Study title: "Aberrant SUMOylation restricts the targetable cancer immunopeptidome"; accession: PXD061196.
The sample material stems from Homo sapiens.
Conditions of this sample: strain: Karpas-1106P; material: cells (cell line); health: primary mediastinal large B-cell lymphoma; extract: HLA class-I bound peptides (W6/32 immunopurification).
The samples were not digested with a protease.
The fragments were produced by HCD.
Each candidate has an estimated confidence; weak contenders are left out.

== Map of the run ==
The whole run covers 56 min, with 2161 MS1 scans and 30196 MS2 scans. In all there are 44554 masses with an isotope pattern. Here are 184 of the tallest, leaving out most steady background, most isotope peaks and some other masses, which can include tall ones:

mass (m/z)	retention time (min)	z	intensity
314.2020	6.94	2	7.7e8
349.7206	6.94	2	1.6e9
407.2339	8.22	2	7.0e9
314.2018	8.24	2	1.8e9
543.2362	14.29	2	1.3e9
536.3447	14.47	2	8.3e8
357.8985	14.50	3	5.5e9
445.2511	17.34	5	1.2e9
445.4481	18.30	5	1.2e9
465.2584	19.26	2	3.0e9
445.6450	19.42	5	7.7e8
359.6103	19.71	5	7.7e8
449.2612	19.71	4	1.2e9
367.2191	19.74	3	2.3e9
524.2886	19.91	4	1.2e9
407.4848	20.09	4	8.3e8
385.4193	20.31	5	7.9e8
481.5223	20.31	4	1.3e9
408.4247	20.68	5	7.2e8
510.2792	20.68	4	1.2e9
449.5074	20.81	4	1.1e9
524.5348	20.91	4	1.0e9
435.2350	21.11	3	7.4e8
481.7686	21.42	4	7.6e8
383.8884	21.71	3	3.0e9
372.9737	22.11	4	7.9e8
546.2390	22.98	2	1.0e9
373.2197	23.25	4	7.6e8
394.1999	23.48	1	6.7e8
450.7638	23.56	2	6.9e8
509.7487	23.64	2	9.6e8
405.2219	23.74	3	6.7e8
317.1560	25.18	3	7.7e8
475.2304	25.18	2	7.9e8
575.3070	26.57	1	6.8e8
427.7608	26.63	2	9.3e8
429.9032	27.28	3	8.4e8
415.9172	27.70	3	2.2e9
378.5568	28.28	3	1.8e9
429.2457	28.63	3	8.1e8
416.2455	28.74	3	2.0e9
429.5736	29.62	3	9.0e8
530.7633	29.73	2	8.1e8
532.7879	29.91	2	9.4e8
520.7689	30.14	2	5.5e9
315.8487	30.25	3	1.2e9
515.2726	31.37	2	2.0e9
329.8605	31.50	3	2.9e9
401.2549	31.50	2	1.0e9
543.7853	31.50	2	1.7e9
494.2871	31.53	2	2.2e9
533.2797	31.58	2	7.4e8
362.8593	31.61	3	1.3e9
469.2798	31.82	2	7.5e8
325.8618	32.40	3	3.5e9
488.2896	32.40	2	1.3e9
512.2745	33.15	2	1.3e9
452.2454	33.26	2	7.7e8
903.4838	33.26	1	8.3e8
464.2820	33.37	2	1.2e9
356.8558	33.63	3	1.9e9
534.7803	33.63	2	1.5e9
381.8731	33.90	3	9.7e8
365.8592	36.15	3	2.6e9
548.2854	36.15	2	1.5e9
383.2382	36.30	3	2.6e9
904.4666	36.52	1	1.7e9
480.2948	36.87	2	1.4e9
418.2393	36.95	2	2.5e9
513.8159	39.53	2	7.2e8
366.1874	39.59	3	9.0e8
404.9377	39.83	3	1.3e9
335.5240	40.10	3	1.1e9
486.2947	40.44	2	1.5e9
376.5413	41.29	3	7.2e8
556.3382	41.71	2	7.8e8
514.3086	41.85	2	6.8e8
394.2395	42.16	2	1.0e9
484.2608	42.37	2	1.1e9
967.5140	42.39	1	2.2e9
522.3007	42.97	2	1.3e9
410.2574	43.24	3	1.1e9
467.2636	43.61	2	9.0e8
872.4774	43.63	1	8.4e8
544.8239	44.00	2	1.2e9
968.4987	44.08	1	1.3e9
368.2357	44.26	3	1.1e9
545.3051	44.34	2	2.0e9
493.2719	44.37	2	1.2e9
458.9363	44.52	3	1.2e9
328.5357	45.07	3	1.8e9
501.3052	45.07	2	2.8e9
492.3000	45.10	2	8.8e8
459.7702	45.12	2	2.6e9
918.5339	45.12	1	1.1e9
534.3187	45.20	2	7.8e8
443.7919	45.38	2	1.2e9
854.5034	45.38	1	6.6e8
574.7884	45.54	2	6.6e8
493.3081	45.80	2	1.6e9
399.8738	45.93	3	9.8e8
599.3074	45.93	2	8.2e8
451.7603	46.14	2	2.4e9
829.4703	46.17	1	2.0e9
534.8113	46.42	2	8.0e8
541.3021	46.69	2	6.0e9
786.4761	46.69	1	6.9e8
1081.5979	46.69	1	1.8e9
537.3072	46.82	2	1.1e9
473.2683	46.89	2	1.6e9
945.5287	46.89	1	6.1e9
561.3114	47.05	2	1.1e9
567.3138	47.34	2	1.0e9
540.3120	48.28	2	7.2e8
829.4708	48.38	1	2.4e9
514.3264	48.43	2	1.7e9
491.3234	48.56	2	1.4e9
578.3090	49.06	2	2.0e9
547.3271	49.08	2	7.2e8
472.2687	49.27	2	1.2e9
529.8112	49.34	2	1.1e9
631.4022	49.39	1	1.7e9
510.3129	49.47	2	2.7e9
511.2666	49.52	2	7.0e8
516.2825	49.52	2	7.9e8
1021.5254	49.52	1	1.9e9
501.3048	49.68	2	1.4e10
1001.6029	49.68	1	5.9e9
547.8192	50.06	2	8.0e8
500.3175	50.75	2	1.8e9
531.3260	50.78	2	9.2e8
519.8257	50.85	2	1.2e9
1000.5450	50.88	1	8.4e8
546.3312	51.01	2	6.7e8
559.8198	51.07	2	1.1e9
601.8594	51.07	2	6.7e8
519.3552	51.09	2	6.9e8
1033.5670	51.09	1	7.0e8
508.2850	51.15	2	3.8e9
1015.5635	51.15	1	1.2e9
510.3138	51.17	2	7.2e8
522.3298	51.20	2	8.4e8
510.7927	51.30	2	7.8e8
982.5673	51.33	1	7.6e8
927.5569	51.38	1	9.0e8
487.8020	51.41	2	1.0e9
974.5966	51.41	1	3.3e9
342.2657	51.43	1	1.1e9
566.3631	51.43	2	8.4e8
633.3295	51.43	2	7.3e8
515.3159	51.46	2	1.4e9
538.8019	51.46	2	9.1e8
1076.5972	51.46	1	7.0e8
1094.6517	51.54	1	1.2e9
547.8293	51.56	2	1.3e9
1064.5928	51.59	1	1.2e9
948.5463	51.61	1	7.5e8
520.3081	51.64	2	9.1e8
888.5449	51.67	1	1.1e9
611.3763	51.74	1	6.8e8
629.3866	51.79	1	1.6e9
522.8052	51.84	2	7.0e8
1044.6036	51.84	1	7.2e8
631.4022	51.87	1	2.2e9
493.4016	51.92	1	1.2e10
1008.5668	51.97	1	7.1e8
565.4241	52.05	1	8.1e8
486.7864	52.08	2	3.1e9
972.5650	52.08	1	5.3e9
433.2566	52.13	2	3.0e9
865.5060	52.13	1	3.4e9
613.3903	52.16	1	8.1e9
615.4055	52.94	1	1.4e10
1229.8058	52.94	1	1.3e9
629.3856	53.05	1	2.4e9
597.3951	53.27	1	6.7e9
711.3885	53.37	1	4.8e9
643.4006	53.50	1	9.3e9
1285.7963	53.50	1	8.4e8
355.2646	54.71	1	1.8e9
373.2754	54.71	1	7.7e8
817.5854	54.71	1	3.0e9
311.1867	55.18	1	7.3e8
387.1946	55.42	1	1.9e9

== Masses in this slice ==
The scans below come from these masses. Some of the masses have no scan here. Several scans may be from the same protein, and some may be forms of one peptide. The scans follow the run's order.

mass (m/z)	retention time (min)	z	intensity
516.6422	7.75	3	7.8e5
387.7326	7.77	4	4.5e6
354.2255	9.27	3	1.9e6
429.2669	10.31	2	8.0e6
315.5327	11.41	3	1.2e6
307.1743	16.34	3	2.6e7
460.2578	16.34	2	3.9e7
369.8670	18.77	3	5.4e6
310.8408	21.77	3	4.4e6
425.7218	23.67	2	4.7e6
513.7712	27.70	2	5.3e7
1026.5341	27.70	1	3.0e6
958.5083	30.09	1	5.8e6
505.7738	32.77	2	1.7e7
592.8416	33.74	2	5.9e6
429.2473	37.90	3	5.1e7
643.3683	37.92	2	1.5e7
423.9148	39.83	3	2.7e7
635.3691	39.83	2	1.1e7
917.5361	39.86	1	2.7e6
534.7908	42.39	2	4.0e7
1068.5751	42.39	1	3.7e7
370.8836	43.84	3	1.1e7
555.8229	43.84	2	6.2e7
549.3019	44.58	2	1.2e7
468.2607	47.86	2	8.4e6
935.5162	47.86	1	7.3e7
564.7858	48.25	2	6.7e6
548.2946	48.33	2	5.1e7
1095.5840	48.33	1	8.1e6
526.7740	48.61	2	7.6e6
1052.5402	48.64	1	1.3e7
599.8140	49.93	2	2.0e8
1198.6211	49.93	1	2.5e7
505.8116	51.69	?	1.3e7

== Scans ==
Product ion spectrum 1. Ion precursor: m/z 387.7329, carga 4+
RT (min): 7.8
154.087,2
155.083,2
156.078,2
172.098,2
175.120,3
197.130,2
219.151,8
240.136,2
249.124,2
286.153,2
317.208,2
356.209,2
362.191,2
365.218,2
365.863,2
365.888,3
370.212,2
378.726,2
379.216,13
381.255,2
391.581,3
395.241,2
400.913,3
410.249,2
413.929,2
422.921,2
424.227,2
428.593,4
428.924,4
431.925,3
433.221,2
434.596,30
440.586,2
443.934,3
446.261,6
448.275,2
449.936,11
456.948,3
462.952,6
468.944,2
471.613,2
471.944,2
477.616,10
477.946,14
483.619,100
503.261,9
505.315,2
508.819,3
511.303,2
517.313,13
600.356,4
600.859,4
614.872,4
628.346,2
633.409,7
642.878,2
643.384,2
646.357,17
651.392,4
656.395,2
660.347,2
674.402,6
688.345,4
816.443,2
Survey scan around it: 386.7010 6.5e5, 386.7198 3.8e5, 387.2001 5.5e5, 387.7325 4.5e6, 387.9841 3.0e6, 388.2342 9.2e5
Sequence: VFERPSAKKRKTT (very strong)
Ions assigned: a2 = 219.151, ER internal = 286.153, y5^2+ = 317.208, y6^2+ = 381.255, y10^3+ = 391.581, FER internal = 433.221, y11^3+ = 434.596, y12^3+ = 483.619, y4 = 505.315, y9^2+ = 508.819, b10^2+ = 600.356, b10^2+ isotope = 600.859, y5 = 633.409, y11-NH3^2+ = 642.878, y11-NH3^2+ isotope = 643.384, y11^2+ = 651.392

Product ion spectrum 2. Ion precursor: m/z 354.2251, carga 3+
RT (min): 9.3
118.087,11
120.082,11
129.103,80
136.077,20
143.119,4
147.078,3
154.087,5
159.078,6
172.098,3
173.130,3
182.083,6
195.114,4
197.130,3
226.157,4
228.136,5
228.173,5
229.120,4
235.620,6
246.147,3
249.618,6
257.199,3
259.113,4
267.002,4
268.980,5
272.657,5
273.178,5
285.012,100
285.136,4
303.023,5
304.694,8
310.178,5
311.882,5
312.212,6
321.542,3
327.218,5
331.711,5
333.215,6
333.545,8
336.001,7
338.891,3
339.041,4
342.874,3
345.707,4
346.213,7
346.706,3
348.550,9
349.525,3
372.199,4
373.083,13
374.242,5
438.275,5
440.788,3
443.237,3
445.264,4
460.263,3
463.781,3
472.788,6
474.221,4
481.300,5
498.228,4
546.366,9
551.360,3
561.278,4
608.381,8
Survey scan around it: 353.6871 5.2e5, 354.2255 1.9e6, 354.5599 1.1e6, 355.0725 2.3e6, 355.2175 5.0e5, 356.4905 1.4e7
Sequence: KM[+15.9949]LAKVKQV (strong)
Ions assigned: y1 = 118.087, b3^2+ = 195.114, y2-H2O = 228.136, y2-NH3 = 229.120, y2 = 246.147, b2-NH3 = 259.113, parent-NH3^3+ = 348.550, b3-NH3 = 372.199, y3 = 374.242, b4-NH3 = 443.237, b4 = 460.263, b8-NH3^2+ = 463.781

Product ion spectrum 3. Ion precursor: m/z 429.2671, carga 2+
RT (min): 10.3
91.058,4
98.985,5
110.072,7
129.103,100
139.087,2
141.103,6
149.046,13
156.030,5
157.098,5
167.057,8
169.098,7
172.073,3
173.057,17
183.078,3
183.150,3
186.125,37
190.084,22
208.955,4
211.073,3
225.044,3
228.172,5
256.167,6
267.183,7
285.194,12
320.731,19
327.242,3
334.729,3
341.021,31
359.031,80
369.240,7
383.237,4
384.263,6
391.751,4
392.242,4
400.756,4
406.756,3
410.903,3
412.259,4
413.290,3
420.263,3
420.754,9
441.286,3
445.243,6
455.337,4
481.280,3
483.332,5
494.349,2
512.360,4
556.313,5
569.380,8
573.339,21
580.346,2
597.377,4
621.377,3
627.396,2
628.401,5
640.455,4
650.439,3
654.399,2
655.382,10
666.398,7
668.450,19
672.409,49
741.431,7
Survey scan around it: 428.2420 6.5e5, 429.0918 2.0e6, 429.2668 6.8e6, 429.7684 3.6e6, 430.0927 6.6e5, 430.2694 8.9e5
Sequence: GKVKVGVNG (very strong)
Ions assigned: b2-NH3 = 169.098, y2-H2O = 172.073, y2-NH3 = 173.057, b2 = 186.125, y2 = 190.084, VGV internal = 256.167, b3-H2O = 267.183, b3 = 285.194, VKV internal = 327.242, b7^2+ = 334.729, b8-NH3^2+ = 383.237, VKVG internal = 384.263, b8^2+ = 391.751, y8-NH3^2+ = 392.242, y8^2+ = 400.756, b4 = 413.290, parent-H2O^2+ = 420.263, parent-NH3^2+ = 420.754, y5 = 445.243, KVKV internal = 455.337, b5-H2O = 494.349, b5 = 512.360, y6-NH3 = 556.313, b6 = 569.380, y6 = 573.339, a7 = 640.455, b7-H2O = 650.439, y7-NH3 = 655.382, b7 = 668.450, y7 = 672.409

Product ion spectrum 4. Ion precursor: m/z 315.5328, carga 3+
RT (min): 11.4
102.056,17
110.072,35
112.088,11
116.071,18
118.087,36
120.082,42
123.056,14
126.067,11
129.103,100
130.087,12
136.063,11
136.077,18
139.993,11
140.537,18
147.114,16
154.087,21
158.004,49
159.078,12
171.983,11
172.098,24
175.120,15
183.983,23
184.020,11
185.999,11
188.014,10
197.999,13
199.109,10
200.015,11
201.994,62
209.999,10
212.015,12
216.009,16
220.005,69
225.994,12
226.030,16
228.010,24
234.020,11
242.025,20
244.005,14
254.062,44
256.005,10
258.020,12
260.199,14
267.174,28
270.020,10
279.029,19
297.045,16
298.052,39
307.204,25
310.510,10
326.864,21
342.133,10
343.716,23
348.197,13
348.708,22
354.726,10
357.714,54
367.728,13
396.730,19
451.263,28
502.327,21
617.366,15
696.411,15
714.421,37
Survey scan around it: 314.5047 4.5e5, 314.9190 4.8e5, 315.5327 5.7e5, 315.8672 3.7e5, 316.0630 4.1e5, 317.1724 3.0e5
Sequence: no peptide assigned

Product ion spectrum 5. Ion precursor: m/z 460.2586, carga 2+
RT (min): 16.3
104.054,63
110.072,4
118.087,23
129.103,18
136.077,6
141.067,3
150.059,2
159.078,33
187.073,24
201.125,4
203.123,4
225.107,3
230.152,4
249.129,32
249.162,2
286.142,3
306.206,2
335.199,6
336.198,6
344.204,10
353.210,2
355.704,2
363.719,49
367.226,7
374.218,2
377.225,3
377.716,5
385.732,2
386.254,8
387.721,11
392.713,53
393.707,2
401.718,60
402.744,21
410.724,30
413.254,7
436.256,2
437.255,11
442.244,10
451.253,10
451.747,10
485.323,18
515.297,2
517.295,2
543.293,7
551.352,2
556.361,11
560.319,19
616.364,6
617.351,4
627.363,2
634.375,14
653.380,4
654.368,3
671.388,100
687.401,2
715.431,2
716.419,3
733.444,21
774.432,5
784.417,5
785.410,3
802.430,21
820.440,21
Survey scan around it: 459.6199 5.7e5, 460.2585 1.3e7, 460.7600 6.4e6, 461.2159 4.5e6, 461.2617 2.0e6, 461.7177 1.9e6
Sequence: DAVRTKMV (very strong)
Ions assigned: Imm-M = 104.054, y1 = 118.087, a2 = 159.078, b2 = 187.073, TK internal = 230.152, y2 = 249.129, b3 = 286.142, b6^2+ = 336.198, y6^2+ = 367.226, y3 = 377.225, RTK internal = 386.254, b7-H2O^2+ = 392.713, b7^2+ = 401.718, y7^2+ = 402.744, b4 = 442.244, parent-H2O^2+ = 451.253, parent-NH3^2+ = 451.747, VRTK internal = 485.323, a5 = 515.297, RTKM internal = 517.295, b5 = 543.293, y5-H2O = 616.364, y5-NH3 = 617.351, y5 = 634.375, b6-H2O = 653.380, b6-NH3 = 654.368, b6 = 671.388, y6-H2O = 715.431, y6-NH3 = 716.419, y6 = 733.444, a7 = 774.432, b7-H2O = 784.417, b7-NH3 = 785.410, b7 = 802.430

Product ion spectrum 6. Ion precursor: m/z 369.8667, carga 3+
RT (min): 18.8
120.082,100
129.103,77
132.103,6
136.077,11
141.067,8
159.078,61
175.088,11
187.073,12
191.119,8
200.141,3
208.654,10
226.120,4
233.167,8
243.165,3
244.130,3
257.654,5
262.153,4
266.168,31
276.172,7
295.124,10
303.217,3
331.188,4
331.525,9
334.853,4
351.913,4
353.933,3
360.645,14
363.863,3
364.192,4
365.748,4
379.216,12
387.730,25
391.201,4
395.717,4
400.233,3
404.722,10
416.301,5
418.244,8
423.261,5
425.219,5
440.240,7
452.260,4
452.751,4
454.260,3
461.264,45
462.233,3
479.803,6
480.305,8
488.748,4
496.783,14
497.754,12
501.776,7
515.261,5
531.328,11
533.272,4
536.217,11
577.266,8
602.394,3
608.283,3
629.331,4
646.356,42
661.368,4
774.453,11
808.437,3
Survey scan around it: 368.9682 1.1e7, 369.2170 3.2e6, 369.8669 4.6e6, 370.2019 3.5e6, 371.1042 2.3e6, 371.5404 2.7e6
Sequence: DAFKDDRKI (very strong)
Ions assigned: Imm-F = 120.082, y1 = 132.103, a2 = 159.078, b2 = 187.073, y3-NH3^2+ = 200.141, y3^2+ = 208.654, KD internal = 244.130, y4-NH3^2+ = 257.654, y4^2+ = 266.168, FK internal = 276.172, y8^3+ = 331.525, parent-H2O^3+ = 363.863, parent-NH3^3+ = 364.192, y6-NH3^2+ = 379.216, y6^2+ = 387.730, FKD internal = 391.201, DRK internal = 400.233, y3 = 416.301, y7-H2O^2+ = 452.260, y7-NH3^2+ = 452.751, y7^2+ = 461.264, b8^2+ = 488.748, y8^2+ = 496.783, KDDR internal = 515.261, y4 = 531.328, b5 = 577.266, y5-NH3 = 629.331, y5 = 646.356, y6 = 774.453

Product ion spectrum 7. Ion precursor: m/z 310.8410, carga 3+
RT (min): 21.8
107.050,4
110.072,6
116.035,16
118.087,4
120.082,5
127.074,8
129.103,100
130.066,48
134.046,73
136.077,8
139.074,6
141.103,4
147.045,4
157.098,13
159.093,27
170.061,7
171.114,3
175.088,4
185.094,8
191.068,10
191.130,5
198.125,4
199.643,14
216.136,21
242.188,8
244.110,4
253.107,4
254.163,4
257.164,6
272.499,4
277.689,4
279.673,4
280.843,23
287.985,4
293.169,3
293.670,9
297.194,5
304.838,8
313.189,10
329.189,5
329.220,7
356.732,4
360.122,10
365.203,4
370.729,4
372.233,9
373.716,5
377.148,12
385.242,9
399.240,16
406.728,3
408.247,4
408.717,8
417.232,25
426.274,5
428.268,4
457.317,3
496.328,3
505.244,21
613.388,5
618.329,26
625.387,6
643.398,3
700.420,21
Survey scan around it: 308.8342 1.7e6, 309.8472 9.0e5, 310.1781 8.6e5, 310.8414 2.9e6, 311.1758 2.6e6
Sequence: PSKIKWGD (very strong)
Ions assigned: y1-H2O = 116.035, y1 = 134.046, b3^2+ = 157.098, Imm-W = 159.093, b2 = 185.094, y2 = 191.068, SK-H2O internal = 198.125, SK internal = 216.136, KI internal = 242.188, WG internal = 244.110, b5^2+ = 277.689, parent-H2O^3+ = 304.838, b3 = 313.189, SKI internal = 329.220, y6-NH3^2+ = 365.203, b6^2+ = 370.729, y6^2+ = 373.716, y3 = 377.148, b7^2+ = 399.240, y7-NH3^2+ = 408.717, y7^2+ = 417.232, b4 = 426.274, IKW internal = 428.268, SKIK internal = 457.317, y4 = 505.244, y5 = 618.329

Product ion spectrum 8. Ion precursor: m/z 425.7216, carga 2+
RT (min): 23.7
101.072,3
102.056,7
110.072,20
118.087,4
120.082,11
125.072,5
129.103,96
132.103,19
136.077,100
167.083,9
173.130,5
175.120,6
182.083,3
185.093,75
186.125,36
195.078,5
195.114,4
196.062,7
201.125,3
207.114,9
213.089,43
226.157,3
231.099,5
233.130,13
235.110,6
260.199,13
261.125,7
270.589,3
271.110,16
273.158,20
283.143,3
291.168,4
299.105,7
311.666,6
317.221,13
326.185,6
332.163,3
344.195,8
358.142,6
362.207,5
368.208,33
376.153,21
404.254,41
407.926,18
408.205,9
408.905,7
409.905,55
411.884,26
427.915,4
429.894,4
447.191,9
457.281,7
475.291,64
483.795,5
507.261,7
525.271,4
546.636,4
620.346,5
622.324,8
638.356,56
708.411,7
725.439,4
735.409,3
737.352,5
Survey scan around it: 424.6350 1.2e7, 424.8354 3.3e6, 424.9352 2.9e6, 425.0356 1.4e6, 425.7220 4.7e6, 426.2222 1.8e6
Sequence: DPYASGKI (very strong)
Ions assigned: y1 = 132.103, Imm-Y = 136.077, a2 = 185.093, GK internal = 186.125, b2-H2O = 195.078, YA-CO internal = 207.114, b2 = 213.089, PY-CO internal = 233.130, YA internal = 235.110, y2 = 260.199, PY internal = 261.125, SGK internal = 273.158, y3 = 317.221, PYA internal = 332.163, ASGK internal = 344.195, b3-H2O = 358.142, y7^2+ = 368.208, b3 = 376.153, y4 = 404.254, b4 = 447.191, y5-H2O = 457.281, y5 = 475.291, y6-H2O = 620.346, y6 = 638.356, y7 = 735.409

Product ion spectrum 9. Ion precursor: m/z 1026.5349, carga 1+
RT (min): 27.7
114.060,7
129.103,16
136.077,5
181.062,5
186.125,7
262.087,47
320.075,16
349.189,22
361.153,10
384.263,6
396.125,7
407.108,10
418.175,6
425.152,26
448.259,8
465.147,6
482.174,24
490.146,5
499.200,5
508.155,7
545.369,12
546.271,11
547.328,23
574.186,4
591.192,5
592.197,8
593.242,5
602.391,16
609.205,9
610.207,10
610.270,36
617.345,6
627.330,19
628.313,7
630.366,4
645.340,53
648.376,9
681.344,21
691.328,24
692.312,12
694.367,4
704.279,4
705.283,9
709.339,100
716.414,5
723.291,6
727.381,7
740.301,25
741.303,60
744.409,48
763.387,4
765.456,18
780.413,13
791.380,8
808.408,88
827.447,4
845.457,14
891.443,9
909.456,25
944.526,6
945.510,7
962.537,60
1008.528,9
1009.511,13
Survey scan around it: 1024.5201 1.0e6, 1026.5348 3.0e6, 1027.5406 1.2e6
Sequence: NM[+15.9949]YGKVVTV (very strong)
Ions assigned: Imm-Y = 136.077, GK internal = 186.125, b2 = 262.087, YGK internal = 349.189, b3-CH4SO = 361.153, GKVV internal = 384.263, b4-CH4SO = 418.175, b3 = 425.152, YGKV internal = 448.259, b4-NH3 = 465.147, b4 = 482.174, y5 = 545.369, b5-CH4SO = 546.271, b5-NH3 = 593.242, y6 = 602.391, b5 = 610.270, b6-CH4SO = 645.340, a6 = 681.344, b6-H2O = 691.328, b6-NH3 = 692.312, b6 = 709.339, b7-CH4SO = 744.409, y7 = 765.456, a7 = 780.413, b7-NH3 = 791.380, b7 = 808.408, b8-CH4SO = 845.457, b8-H2O = 891.443, b8 = 909.456, parent-CH4SO = 962.537, parent-H2O = 1008.528, parent-NH3 = 1009.511

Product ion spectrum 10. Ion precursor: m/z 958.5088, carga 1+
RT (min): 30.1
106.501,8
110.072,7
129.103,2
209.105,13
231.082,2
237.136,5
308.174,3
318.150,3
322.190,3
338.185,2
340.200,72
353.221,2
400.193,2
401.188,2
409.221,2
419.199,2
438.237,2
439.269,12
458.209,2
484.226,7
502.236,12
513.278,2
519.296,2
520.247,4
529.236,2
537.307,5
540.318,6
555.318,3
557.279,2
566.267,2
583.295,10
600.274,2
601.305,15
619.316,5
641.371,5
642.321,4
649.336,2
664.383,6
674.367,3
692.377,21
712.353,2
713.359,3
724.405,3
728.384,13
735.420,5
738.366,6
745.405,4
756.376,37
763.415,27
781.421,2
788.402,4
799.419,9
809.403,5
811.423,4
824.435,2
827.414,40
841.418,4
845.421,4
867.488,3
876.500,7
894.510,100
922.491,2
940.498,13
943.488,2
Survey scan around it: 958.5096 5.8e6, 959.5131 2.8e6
Sequence: GLM[+15.9949]TTVHAI (very strong)
Ions assigned: Imm-H = 110.072, HA internal = 209.105, VH internal = 237.136, VHA internal = 308.174, b3 = 318.150, y3-H2O = 322.190, TVH internal = 338.185, y3 = 340.200, b4-H2O = 401.188, TVHA internal = 409.221, b4 = 419.199, y4 = 439.269, b5-H2O = 502.236, b5 = 520.247, y5 = 540.318, b6-CH4SO = 555.318, b6-H2O = 601.305, b6 = 619.316, y6 = 641.371, b7-CH4SO = 692.377, y7-CH4SO = 724.405, a7 = 728.384, b7-H2O = 738.366, b7 = 756.376, b8-CH4SO = 763.415, y7 = 788.402, a8 = 799.419, b8-H2O = 809.403, b8 = 827.414, parent-CH4SO = 894.510, parent-H2O = 940.498

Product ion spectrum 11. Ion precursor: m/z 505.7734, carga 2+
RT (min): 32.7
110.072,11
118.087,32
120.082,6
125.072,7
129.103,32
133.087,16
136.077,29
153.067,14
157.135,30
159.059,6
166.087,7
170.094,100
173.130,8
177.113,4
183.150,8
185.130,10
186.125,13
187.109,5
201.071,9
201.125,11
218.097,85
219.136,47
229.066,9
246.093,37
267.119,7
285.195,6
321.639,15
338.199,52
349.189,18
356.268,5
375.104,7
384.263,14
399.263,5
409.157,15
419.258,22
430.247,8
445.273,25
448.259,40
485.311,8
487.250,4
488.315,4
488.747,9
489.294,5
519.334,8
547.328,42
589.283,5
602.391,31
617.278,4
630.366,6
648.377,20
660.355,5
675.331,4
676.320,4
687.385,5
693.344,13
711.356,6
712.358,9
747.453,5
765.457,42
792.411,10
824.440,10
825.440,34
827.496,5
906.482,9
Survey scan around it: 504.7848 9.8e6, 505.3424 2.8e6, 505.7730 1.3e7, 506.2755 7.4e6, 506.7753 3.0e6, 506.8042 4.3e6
Compared with scan 9, this peptide measures about 16.00 Da lighter. The peaks in common include that scan's y6 and y7. Shifted by that mass: scan 9's b2 to 246.093, b3 to 409.157, b6 to 693.344, b7 to 792.411.
Sequence: NMYGKVVTV (very strong)
Ions assigned: y1 = 118.087, Imm-Y = 136.077, y2-H2O = 201.125, a2 = 218.097, y2 = 219.136, b2-NH3 = 229.066, b2 = 246.093, GKV internal = 285.195, YGK internal = 349.189, GKVV internal = 384.263, y4-H2O = 399.263, b3 = 409.157, YGKV internal = 448.259, y6 = 602.391, b6-H2O = 675.331, b6-NH3 = 676.320, b6 = 693.344, y7 = 765.457, b7 = 792.411

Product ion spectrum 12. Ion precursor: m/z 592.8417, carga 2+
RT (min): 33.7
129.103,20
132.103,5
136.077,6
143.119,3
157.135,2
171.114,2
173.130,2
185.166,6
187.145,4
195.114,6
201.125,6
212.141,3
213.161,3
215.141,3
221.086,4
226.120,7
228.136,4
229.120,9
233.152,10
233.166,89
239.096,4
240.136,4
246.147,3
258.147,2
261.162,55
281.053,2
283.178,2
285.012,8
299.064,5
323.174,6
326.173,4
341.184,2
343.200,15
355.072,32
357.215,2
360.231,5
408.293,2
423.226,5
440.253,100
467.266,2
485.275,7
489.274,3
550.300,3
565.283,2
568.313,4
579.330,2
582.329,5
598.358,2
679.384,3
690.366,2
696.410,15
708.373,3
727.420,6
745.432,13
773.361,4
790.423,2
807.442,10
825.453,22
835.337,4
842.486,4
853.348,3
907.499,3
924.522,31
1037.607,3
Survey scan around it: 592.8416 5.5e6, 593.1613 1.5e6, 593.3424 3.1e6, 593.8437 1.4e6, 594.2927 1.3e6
Sequence: FLVEKQPPQV (very strong)
Ions assigned: LV-CO internal = 185.166, PP internal = 195.114, LV internal = 213.161, QP internal = 226.120, y2-H2O = 228.136, y2-NH3 = 229.120, a2 = 233.166, EK-H2O internal = 240.136, y2 = 246.147, EK internal = 258.147, b2 = 261.162, QPP internal = 323.174, y3-NH3 = 326.173, y3 = 343.200, VEK internal = 357.215, b3 = 360.231, y4-NH3 = 423.226, y4 = 440.253, VEKQ internal = 485.275, b4 = 489.274, y5 = 568.313, y6-NH3 = 679.384, y6 = 696.410, b6-H2O = 727.420, b6 = 745.432, y7-H2O = 807.442, y7 = 825.453, b7 = 842.486, y8-NH3 = 907.499, y8 = 924.522, y9 = 1037.607

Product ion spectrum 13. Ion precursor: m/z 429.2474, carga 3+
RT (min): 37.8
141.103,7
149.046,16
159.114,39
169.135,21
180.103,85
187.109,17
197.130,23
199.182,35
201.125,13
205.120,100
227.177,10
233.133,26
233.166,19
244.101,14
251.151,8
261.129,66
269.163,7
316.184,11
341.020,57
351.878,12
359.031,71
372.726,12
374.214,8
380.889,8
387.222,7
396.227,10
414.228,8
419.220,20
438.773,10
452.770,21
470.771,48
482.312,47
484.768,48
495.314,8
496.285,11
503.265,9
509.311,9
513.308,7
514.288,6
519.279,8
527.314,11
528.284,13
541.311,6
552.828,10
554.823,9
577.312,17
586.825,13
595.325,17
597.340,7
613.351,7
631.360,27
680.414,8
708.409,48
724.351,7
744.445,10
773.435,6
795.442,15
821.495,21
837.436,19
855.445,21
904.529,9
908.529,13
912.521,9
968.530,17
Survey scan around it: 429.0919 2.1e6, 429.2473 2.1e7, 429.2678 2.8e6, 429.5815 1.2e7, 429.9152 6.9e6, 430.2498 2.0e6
Sequence: IM[+15.9949]LSEKHLISV (very strong)
Ions assigned: y2-H2O = 187.109, b2-CH4SO = 197.130, y2 = 205.120, a2 = 233.133, b2 = 261.129, b3 = 374.214, b7-H2O^2+ = 419.220, b8^2+ = 484.768, y9^2+ = 513.308, b9^2+ = 541.311, y10-CH4SO^2+ = 554.823, y10^2+ = 586.825, b7-H2O = 837.436, b7 = 855.445, b8-CH4SO = 904.529, y8 = 912.521, b8 = 968.530

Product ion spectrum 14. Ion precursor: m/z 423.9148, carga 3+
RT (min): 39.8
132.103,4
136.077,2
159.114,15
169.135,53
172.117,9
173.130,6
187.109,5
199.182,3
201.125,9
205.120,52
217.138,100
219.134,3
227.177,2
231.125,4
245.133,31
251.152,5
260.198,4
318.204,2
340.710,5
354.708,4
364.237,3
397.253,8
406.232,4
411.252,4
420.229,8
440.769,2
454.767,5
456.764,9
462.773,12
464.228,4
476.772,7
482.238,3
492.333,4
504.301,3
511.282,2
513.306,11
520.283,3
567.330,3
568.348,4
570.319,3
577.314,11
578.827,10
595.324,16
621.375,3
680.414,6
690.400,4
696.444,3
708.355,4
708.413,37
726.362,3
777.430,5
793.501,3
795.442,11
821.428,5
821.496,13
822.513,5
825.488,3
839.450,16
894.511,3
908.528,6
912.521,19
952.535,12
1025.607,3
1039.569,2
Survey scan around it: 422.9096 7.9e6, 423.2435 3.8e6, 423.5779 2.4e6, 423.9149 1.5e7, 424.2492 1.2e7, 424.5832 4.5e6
Relative to scan 13, this peptide measures about 16.00 Da lighter. The peaks in common include scan 13's y2, y8 and y9^2+. Moved by the same mass, divided by the ion's charge: scan 13's b2 to 245.133, b7 to 839.450, b8 to 952.535, b8^2+ to 476.772, y10^2+ to 578.827.
Sequence: IMLSEKHLISV (very strong)
Ions assigned: LS-CO internal = 173.130, y2-H2O = 187.109, LI-CO internal = 199.182, LS internal = 201.125, y2 = 205.120, a2 = 217.138, LI internal = 227.177, b2 = 245.133, HL internal = 251.152, y3 = 318.204, HLI internal = 364.237, b7^2+ = 420.229, y8^2+ = 456.764, b8^2+ = 476.772, SEKH internal = 482.238, KHLI internal = 492.333, y9-H2O^2+ = 504.301, y9^2+ = 513.306, y5 = 568.348, y10-NH3^2+ = 570.319, y10^2+ = 578.827, y6 = 696.444, y7 = 825.488, b7 = 839.450, y8-H2O = 894.511, y8 = 912.521, b8 = 952.535, y9 = 1025.607

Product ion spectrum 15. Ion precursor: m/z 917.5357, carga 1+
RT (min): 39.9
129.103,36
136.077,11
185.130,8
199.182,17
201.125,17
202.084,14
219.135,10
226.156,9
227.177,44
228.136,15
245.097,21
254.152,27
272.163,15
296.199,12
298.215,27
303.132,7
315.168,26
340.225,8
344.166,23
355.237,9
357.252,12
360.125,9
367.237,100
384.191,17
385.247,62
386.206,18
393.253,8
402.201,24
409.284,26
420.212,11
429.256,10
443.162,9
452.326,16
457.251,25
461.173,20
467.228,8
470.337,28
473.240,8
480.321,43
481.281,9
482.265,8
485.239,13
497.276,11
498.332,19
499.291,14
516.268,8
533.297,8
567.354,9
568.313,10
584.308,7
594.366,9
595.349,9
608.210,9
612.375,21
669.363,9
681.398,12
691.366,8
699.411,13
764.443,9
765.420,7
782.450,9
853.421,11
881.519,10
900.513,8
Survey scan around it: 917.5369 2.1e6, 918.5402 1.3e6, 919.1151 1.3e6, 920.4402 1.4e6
Sequence: LLASINSTV (very strong)
Ions assigned: LA internal = 185.130, a2 = 199.182, y2-H2O = 201.125, NS internal = 202.084, y2 = 219.135, b2 = 227.177, IN internal = 228.136, LAS-H2O internal = 254.152, LAS internal = 272.163, b3 = 298.215, NST internal = 303.132, SIN internal = 315.168, a4 = 357.252, b4-H2O = 367.237, b4 = 385.247, ASIN internal = 386.206, y4-H2O = 402.201, y4 = 420.212, a5 = 470.337, b5-H2O = 480.321, b5 = 498.332, y5-NH3 = 516.268, y5 = 533.297, b6-H2O = 594.366, b6-NH3 = 595.349, b6 = 612.375, b7-H2O = 681.398, y7 = 691.366, b7 = 699.411, b8-H2O = 782.450, parent-NH3 = 900.513

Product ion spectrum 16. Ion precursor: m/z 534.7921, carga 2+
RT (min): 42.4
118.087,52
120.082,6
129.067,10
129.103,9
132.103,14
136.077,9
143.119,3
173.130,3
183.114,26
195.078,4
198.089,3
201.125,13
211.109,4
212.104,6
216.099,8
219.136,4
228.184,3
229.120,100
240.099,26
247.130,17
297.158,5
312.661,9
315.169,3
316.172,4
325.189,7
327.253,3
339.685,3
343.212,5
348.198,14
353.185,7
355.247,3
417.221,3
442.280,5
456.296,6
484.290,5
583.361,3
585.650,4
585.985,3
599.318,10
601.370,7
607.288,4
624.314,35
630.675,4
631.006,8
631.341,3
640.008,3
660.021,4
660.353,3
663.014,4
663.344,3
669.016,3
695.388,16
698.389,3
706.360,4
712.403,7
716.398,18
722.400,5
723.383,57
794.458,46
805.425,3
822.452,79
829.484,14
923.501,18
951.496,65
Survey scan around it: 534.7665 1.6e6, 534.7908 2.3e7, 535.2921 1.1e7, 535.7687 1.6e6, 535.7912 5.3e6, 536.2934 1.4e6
Sequence: [-17.0265]-QQIDRVVEV (very strong)
Ions assigned: y1 = 118.087, a2 = 212.104, y2-H2O = 229.120, b2 = 240.099, y2 = 247.130, b5^2+ = 312.661, a3 = 325.189, b3 = 353.185, RVV internal = 355.247, IDRV internal = 484.290, y5-H2O = 583.361, y5 = 601.370, b5-NH3 = 607.288, b5 = 624.314, a6 = 695.388, y6-H2O = 698.389, b6-NH3 = 706.360, y6 = 716.398, b6 = 723.383, a7 = 794.458, b7-NH3 = 805.425, b7 = 822.452, y7 = 829.484, a8 = 923.501, b8 = 951.496

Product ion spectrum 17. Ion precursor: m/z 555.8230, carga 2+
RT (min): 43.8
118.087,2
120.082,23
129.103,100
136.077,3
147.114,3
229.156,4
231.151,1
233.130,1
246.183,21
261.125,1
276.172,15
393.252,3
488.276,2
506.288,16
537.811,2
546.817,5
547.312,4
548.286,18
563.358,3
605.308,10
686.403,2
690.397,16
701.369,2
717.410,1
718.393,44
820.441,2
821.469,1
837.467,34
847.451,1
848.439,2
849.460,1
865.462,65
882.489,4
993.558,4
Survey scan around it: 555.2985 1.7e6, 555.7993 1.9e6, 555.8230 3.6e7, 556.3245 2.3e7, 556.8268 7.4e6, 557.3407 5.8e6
Sequence: RLYDGLFKV (very strong)
Ions assigned: y1 = 118.087, Imm-F = 120.082, Imm-Y = 136.077, y2-NH3 = 229.156, y2 = 246.183, FK internal = 276.172, y3 = 393.252, b8-H2O^2+ = 488.276, parent-H2O^2+ = 546.817, parent-NH3^2+ = 547.312, b4 = 548.286, y5 = 563.358, b5 = 605.308, a6 = 690.397, b6-NH3 = 701.369, b6 = 718.393, a7 = 837.467, b7-H2O = 847.451, b7-NH3 = 848.439, b7 = 865.462, b8 = 993.558

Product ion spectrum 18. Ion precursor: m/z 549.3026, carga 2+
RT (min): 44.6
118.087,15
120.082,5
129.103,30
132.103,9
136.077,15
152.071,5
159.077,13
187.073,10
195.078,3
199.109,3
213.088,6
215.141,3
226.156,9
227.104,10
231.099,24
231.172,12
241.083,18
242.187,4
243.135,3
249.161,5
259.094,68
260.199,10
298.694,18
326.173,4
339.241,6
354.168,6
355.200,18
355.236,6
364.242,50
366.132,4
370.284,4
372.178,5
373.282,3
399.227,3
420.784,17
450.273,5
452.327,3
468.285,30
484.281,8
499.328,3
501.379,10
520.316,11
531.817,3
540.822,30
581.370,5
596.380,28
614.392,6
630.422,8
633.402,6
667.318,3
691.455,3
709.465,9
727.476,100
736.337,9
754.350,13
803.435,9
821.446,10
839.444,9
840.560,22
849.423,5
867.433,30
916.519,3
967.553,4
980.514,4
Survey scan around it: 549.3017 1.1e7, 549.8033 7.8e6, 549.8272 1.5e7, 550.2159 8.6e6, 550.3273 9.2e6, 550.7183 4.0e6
Sequence: KLM[+15.9949]DYSLLV (weak); KIM[+15.9949]DYSLLV (weak)
I/L variants: identical fragment masses.
Ions assigned (first sequence): y1 = 118.087, Imm-Y = 136.077, y2 = 231.172, b2 = 242.187, b5 = 667.318, b6-H2O = 736.337, b6 = 754.350, b7-CH4SO = 803.435, a7 = 839.444, b7-H2O = 849.423, b7 = 867.433, b8-CH4SO = 916.519, b8 = 980.514

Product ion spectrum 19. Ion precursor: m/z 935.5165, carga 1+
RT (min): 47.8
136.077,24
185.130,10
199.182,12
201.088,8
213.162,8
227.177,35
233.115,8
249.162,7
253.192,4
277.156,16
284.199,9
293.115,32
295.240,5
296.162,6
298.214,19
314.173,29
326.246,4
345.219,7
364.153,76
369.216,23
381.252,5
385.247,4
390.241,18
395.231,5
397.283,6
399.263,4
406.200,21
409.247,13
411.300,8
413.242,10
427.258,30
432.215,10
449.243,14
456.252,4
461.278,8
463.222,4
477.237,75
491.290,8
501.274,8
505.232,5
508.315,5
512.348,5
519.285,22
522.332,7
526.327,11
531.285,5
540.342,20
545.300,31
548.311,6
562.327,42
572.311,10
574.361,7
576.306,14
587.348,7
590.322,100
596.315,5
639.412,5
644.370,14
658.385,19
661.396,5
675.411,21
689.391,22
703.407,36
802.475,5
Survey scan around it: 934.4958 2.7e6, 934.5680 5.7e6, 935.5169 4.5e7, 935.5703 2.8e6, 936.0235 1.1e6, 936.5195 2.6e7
Sequence: LLYEALVD (strong)
Ions assigned: Imm-Y = 136.077, a2 = 199.182, b2 = 227.177, y2 = 233.115, ALV internal = 284.199, EAL-H2O internal = 296.162, EAL internal = 314.173, YEA internal = 364.153, b3 = 390.241, LYE internal = 406.200, EALV internal = 413.242, LYEA internal = 477.237, a4 = 491.290, b4-H2O = 501.274, b4 = 519.285, a5 = 562.327, b5-H2O = 572.311, b5 = 590.322, a6 = 675.411, b6 = 703.407, b7 = 802.475

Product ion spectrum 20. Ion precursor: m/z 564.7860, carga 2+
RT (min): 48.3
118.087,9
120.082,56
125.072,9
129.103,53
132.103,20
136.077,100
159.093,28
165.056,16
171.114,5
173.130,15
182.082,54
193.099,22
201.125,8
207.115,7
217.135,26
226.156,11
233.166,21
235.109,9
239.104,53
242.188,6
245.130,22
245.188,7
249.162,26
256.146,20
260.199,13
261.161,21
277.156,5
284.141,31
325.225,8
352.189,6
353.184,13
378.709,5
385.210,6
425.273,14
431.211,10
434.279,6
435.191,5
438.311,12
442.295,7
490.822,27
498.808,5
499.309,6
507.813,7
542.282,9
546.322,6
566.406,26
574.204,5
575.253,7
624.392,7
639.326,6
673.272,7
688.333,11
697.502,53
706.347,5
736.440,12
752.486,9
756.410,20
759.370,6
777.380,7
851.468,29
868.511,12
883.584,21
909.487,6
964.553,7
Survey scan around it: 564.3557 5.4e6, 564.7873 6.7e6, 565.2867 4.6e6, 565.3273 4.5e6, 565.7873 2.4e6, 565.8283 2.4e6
Sequence: YAAEIASALGY (very strong)
Ions assigned: Imm-Y = 136.077, y1 = 182.082, a2 = 207.115, b2 = 235.109, y2 = 239.104, y3 = 352.189, AAEI internal = 385.210, b4 = 435.191, b7-H2O = 688.333, b7 = 706.347, b8-H2O = 759.370, b8 = 777.380

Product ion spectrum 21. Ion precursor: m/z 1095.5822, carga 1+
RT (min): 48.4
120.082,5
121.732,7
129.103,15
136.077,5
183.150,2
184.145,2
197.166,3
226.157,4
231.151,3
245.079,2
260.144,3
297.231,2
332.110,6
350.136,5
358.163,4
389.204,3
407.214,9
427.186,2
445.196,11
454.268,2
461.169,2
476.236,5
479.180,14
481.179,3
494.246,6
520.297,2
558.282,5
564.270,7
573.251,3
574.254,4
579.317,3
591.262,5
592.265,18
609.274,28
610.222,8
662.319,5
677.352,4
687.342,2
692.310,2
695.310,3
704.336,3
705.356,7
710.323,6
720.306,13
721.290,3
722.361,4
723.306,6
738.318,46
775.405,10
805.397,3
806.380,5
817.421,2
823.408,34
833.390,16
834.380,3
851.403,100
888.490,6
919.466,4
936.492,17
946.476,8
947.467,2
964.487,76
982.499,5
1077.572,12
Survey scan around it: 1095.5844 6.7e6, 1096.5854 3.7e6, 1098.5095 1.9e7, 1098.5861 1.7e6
Sequence: KMFSDEILL (very strong)
Ions assigned: Imm-F = 120.082, DE internal = 245.079, b2 = 260.144, SDE internal = 332.110, FSD internal = 350.136, DEI internal = 358.163, b3 = 407.214, SDEI internal = 445.196, b4-H2O = 476.236, FSDE internal = 479.180, MFSD internal = 481.179, b4 = 494.246, b5-H2O = 591.262, b5 = 609.274, a6 = 710.323, b6-H2O = 720.306, b6-NH3 = 721.290, b6 = 738.318, a7 = 823.408, b7-H2O = 833.390, b7-NH3 = 834.380, b7 = 851.403, a8 = 936.492, b8-H2O = 946.476, b8-NH3 = 947.467, b8 = 964.487, parent-H2O = 1077.572

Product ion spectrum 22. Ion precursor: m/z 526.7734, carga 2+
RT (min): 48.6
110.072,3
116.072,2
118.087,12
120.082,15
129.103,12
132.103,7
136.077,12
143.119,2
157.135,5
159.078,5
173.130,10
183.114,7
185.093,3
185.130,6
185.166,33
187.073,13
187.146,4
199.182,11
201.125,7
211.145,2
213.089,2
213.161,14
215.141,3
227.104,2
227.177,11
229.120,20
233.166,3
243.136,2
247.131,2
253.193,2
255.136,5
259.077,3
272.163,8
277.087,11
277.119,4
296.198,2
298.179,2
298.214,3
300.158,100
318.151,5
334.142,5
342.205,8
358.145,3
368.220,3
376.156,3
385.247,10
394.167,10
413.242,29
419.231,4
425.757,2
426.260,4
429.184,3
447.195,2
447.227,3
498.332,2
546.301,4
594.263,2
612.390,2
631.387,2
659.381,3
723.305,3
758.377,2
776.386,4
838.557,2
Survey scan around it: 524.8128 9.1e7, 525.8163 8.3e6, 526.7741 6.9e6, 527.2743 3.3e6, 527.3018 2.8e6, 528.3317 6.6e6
Sequence: LVFEGIM[+15.9949]EV (very strong)
Ions assigned: y1 = 118.087, Imm-F = 120.082, a2 = 185.166, b2 = 213.161, y2-H2O = 229.120, y2 = 247.131, EGI internal = 300.158, GIM[+15.9949] internal = 318.151, FEG internal = 334.142, y3-H2O = 376.156, y3 = 394.167, EGIM[+15.9949] internal = 447.195, FEGI internal = 447.227, b5 = 546.301, a6 = 631.387, b6 = 659.381, y7-CH4SO = 776.386

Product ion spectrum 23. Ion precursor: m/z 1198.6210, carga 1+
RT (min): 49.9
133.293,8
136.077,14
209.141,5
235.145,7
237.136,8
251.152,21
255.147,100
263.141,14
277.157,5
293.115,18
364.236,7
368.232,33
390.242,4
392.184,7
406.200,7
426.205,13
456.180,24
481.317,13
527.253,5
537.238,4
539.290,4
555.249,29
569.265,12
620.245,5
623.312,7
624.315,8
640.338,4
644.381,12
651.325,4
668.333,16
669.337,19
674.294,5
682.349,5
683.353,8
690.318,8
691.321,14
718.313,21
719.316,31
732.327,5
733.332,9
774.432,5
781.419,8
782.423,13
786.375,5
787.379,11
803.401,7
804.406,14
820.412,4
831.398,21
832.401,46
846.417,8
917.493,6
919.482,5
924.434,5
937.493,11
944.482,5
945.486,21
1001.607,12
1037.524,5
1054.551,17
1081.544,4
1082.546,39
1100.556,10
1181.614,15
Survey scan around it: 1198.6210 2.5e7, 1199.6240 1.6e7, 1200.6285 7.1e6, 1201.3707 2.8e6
Sequence: YVYEYLLHV (very strong)
Ions assigned: Imm-Y = 136.077, a2 = 235.145, y2-H2O = 237.136, y2 = 255.147, b2 = 263.141, LLH internal = 364.236, y3 = 368.232, YLL internal = 390.242, VYE internal = 392.184, EYL internal = 406.200, b3 = 426.205, YEY internal = 456.180, y4 = 481.317, a4 = 527.253, b4-H2O = 537.238, b4 = 555.249, YEYL internal = 569.265, y5 = 644.381, a5 = 690.318, b5 = 718.313, a6 = 803.401, b6 = 831.398, b7 = 944.482, b8 = 1081.544

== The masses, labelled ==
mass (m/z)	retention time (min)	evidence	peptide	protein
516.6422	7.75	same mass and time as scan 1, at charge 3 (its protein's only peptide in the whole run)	VFERPSAKKRKTT	MFAP1 (rests on one peptide)
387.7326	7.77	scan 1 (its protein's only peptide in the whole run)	VFERPSAKKRKTT	MFAP1 (rests on one peptide)
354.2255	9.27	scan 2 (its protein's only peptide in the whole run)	KM[+15.9949]LAKVKQV	IFI44L (rests on one peptide)
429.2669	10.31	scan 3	GKVKVGVNG	GAPDH
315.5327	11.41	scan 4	not assigned	-
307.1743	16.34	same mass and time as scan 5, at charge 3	DAVRTKMV	EIF3M
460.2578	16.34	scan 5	DAVRTKMV	EIF3M
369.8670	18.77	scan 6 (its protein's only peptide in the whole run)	DAFKDDRKI	PDIA5 (rests on one peptide)
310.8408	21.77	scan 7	PSKIKWGD	GAPDH
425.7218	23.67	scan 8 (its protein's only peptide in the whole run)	DPYASGKI	MRPL19 (rests on one peptide)
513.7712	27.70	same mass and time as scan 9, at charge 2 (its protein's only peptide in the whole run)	NM[+15.9949]YGKVVTV	SUPT5H (rests on one peptide)
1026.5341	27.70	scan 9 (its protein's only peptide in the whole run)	NM[+15.9949]YGKVVTV	SUPT5H (rests on one peptide)
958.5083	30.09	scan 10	GLM[+15.9949]TTVHAI	GAPDH
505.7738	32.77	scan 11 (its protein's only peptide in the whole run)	NMYGKVVTV	SUPT5H (rests on one peptide)
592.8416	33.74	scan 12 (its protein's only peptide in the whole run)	FLVEKQPPQV	STAT6 (rests on one peptide)
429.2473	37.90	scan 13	IM[+15.9949]LSEKHLISV	SHKBP1
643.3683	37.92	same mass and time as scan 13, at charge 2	IM[+15.9949]LSEKHLISV	SHKBP1
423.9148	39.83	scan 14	IMLSEKHLISV	SHKBP1
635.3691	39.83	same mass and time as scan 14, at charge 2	IMLSEKHLISV	SHKBP1
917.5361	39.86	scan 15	LLASINSTV	DDB1
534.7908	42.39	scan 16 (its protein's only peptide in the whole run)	[-17.0265]-QQIDRVVEV	CDKAL1 (rests on one peptide)
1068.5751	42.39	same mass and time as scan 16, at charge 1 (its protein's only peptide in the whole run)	[-17.0265]-QQIDRVVEV	CDKAL1 (rests on one peptide)
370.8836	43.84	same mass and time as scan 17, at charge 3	RLYDGLFKV	DDB1
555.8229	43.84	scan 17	RLYDGLFKV	DDB1
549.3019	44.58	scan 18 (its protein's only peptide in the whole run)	KLM[+15.9949]DYSLLV (I or L uncertain)	PIP4K2A (or a close relative) (rests on one peptide)
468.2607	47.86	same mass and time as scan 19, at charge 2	LLYEALVD	EIF3M
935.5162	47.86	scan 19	LLYEALVD	EIF3M
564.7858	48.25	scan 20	YAAEIASALGY	SGK1 (or a close relative)
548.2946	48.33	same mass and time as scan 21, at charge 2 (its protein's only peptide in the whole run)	KMFSDEILL	POGLUT3 (rests on one peptide)
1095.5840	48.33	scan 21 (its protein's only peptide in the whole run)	KMFSDEILL	POGLUT3 (rests on one peptide)
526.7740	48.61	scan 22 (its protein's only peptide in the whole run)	LVFEGIM[+15.9949]EV	AKAP11 (rests on one peptide)
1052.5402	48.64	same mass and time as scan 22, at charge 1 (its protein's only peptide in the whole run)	LVFEGIM[+15.9949]EV	AKAP11 (rests on one peptide)
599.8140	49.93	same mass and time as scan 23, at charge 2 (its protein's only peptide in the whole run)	YVYEYLLHV	SSBP2 (or a close relative) (rests on one peptide)
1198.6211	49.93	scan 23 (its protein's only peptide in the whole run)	YVYEYLLHV	SSBP2 (or a close relative) (rests on one peptide)
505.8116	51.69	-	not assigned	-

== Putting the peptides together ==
- Scans 3, 7 and 10: 3 peptides of Glyceraldehyde-3-phosphate dehydrogenase (GAPDH, P04406). These scans cover residues 2-10, 82-89 and 173-181 of its 335 residues.
- Scans 5 and 19: 2 peptides of Eukaryotic translation initiation factor 3 subunit M (EIF3M, Q7L2H7). These scans cover residues 167-174 and 314-321 of its 374 residues.
- Scans 15 and 17: 2 peptides of DNA damage-binding protein 1 (DDB1, Q16531). These scans cover residues 134-142 and 880-888 of its 1140 residues.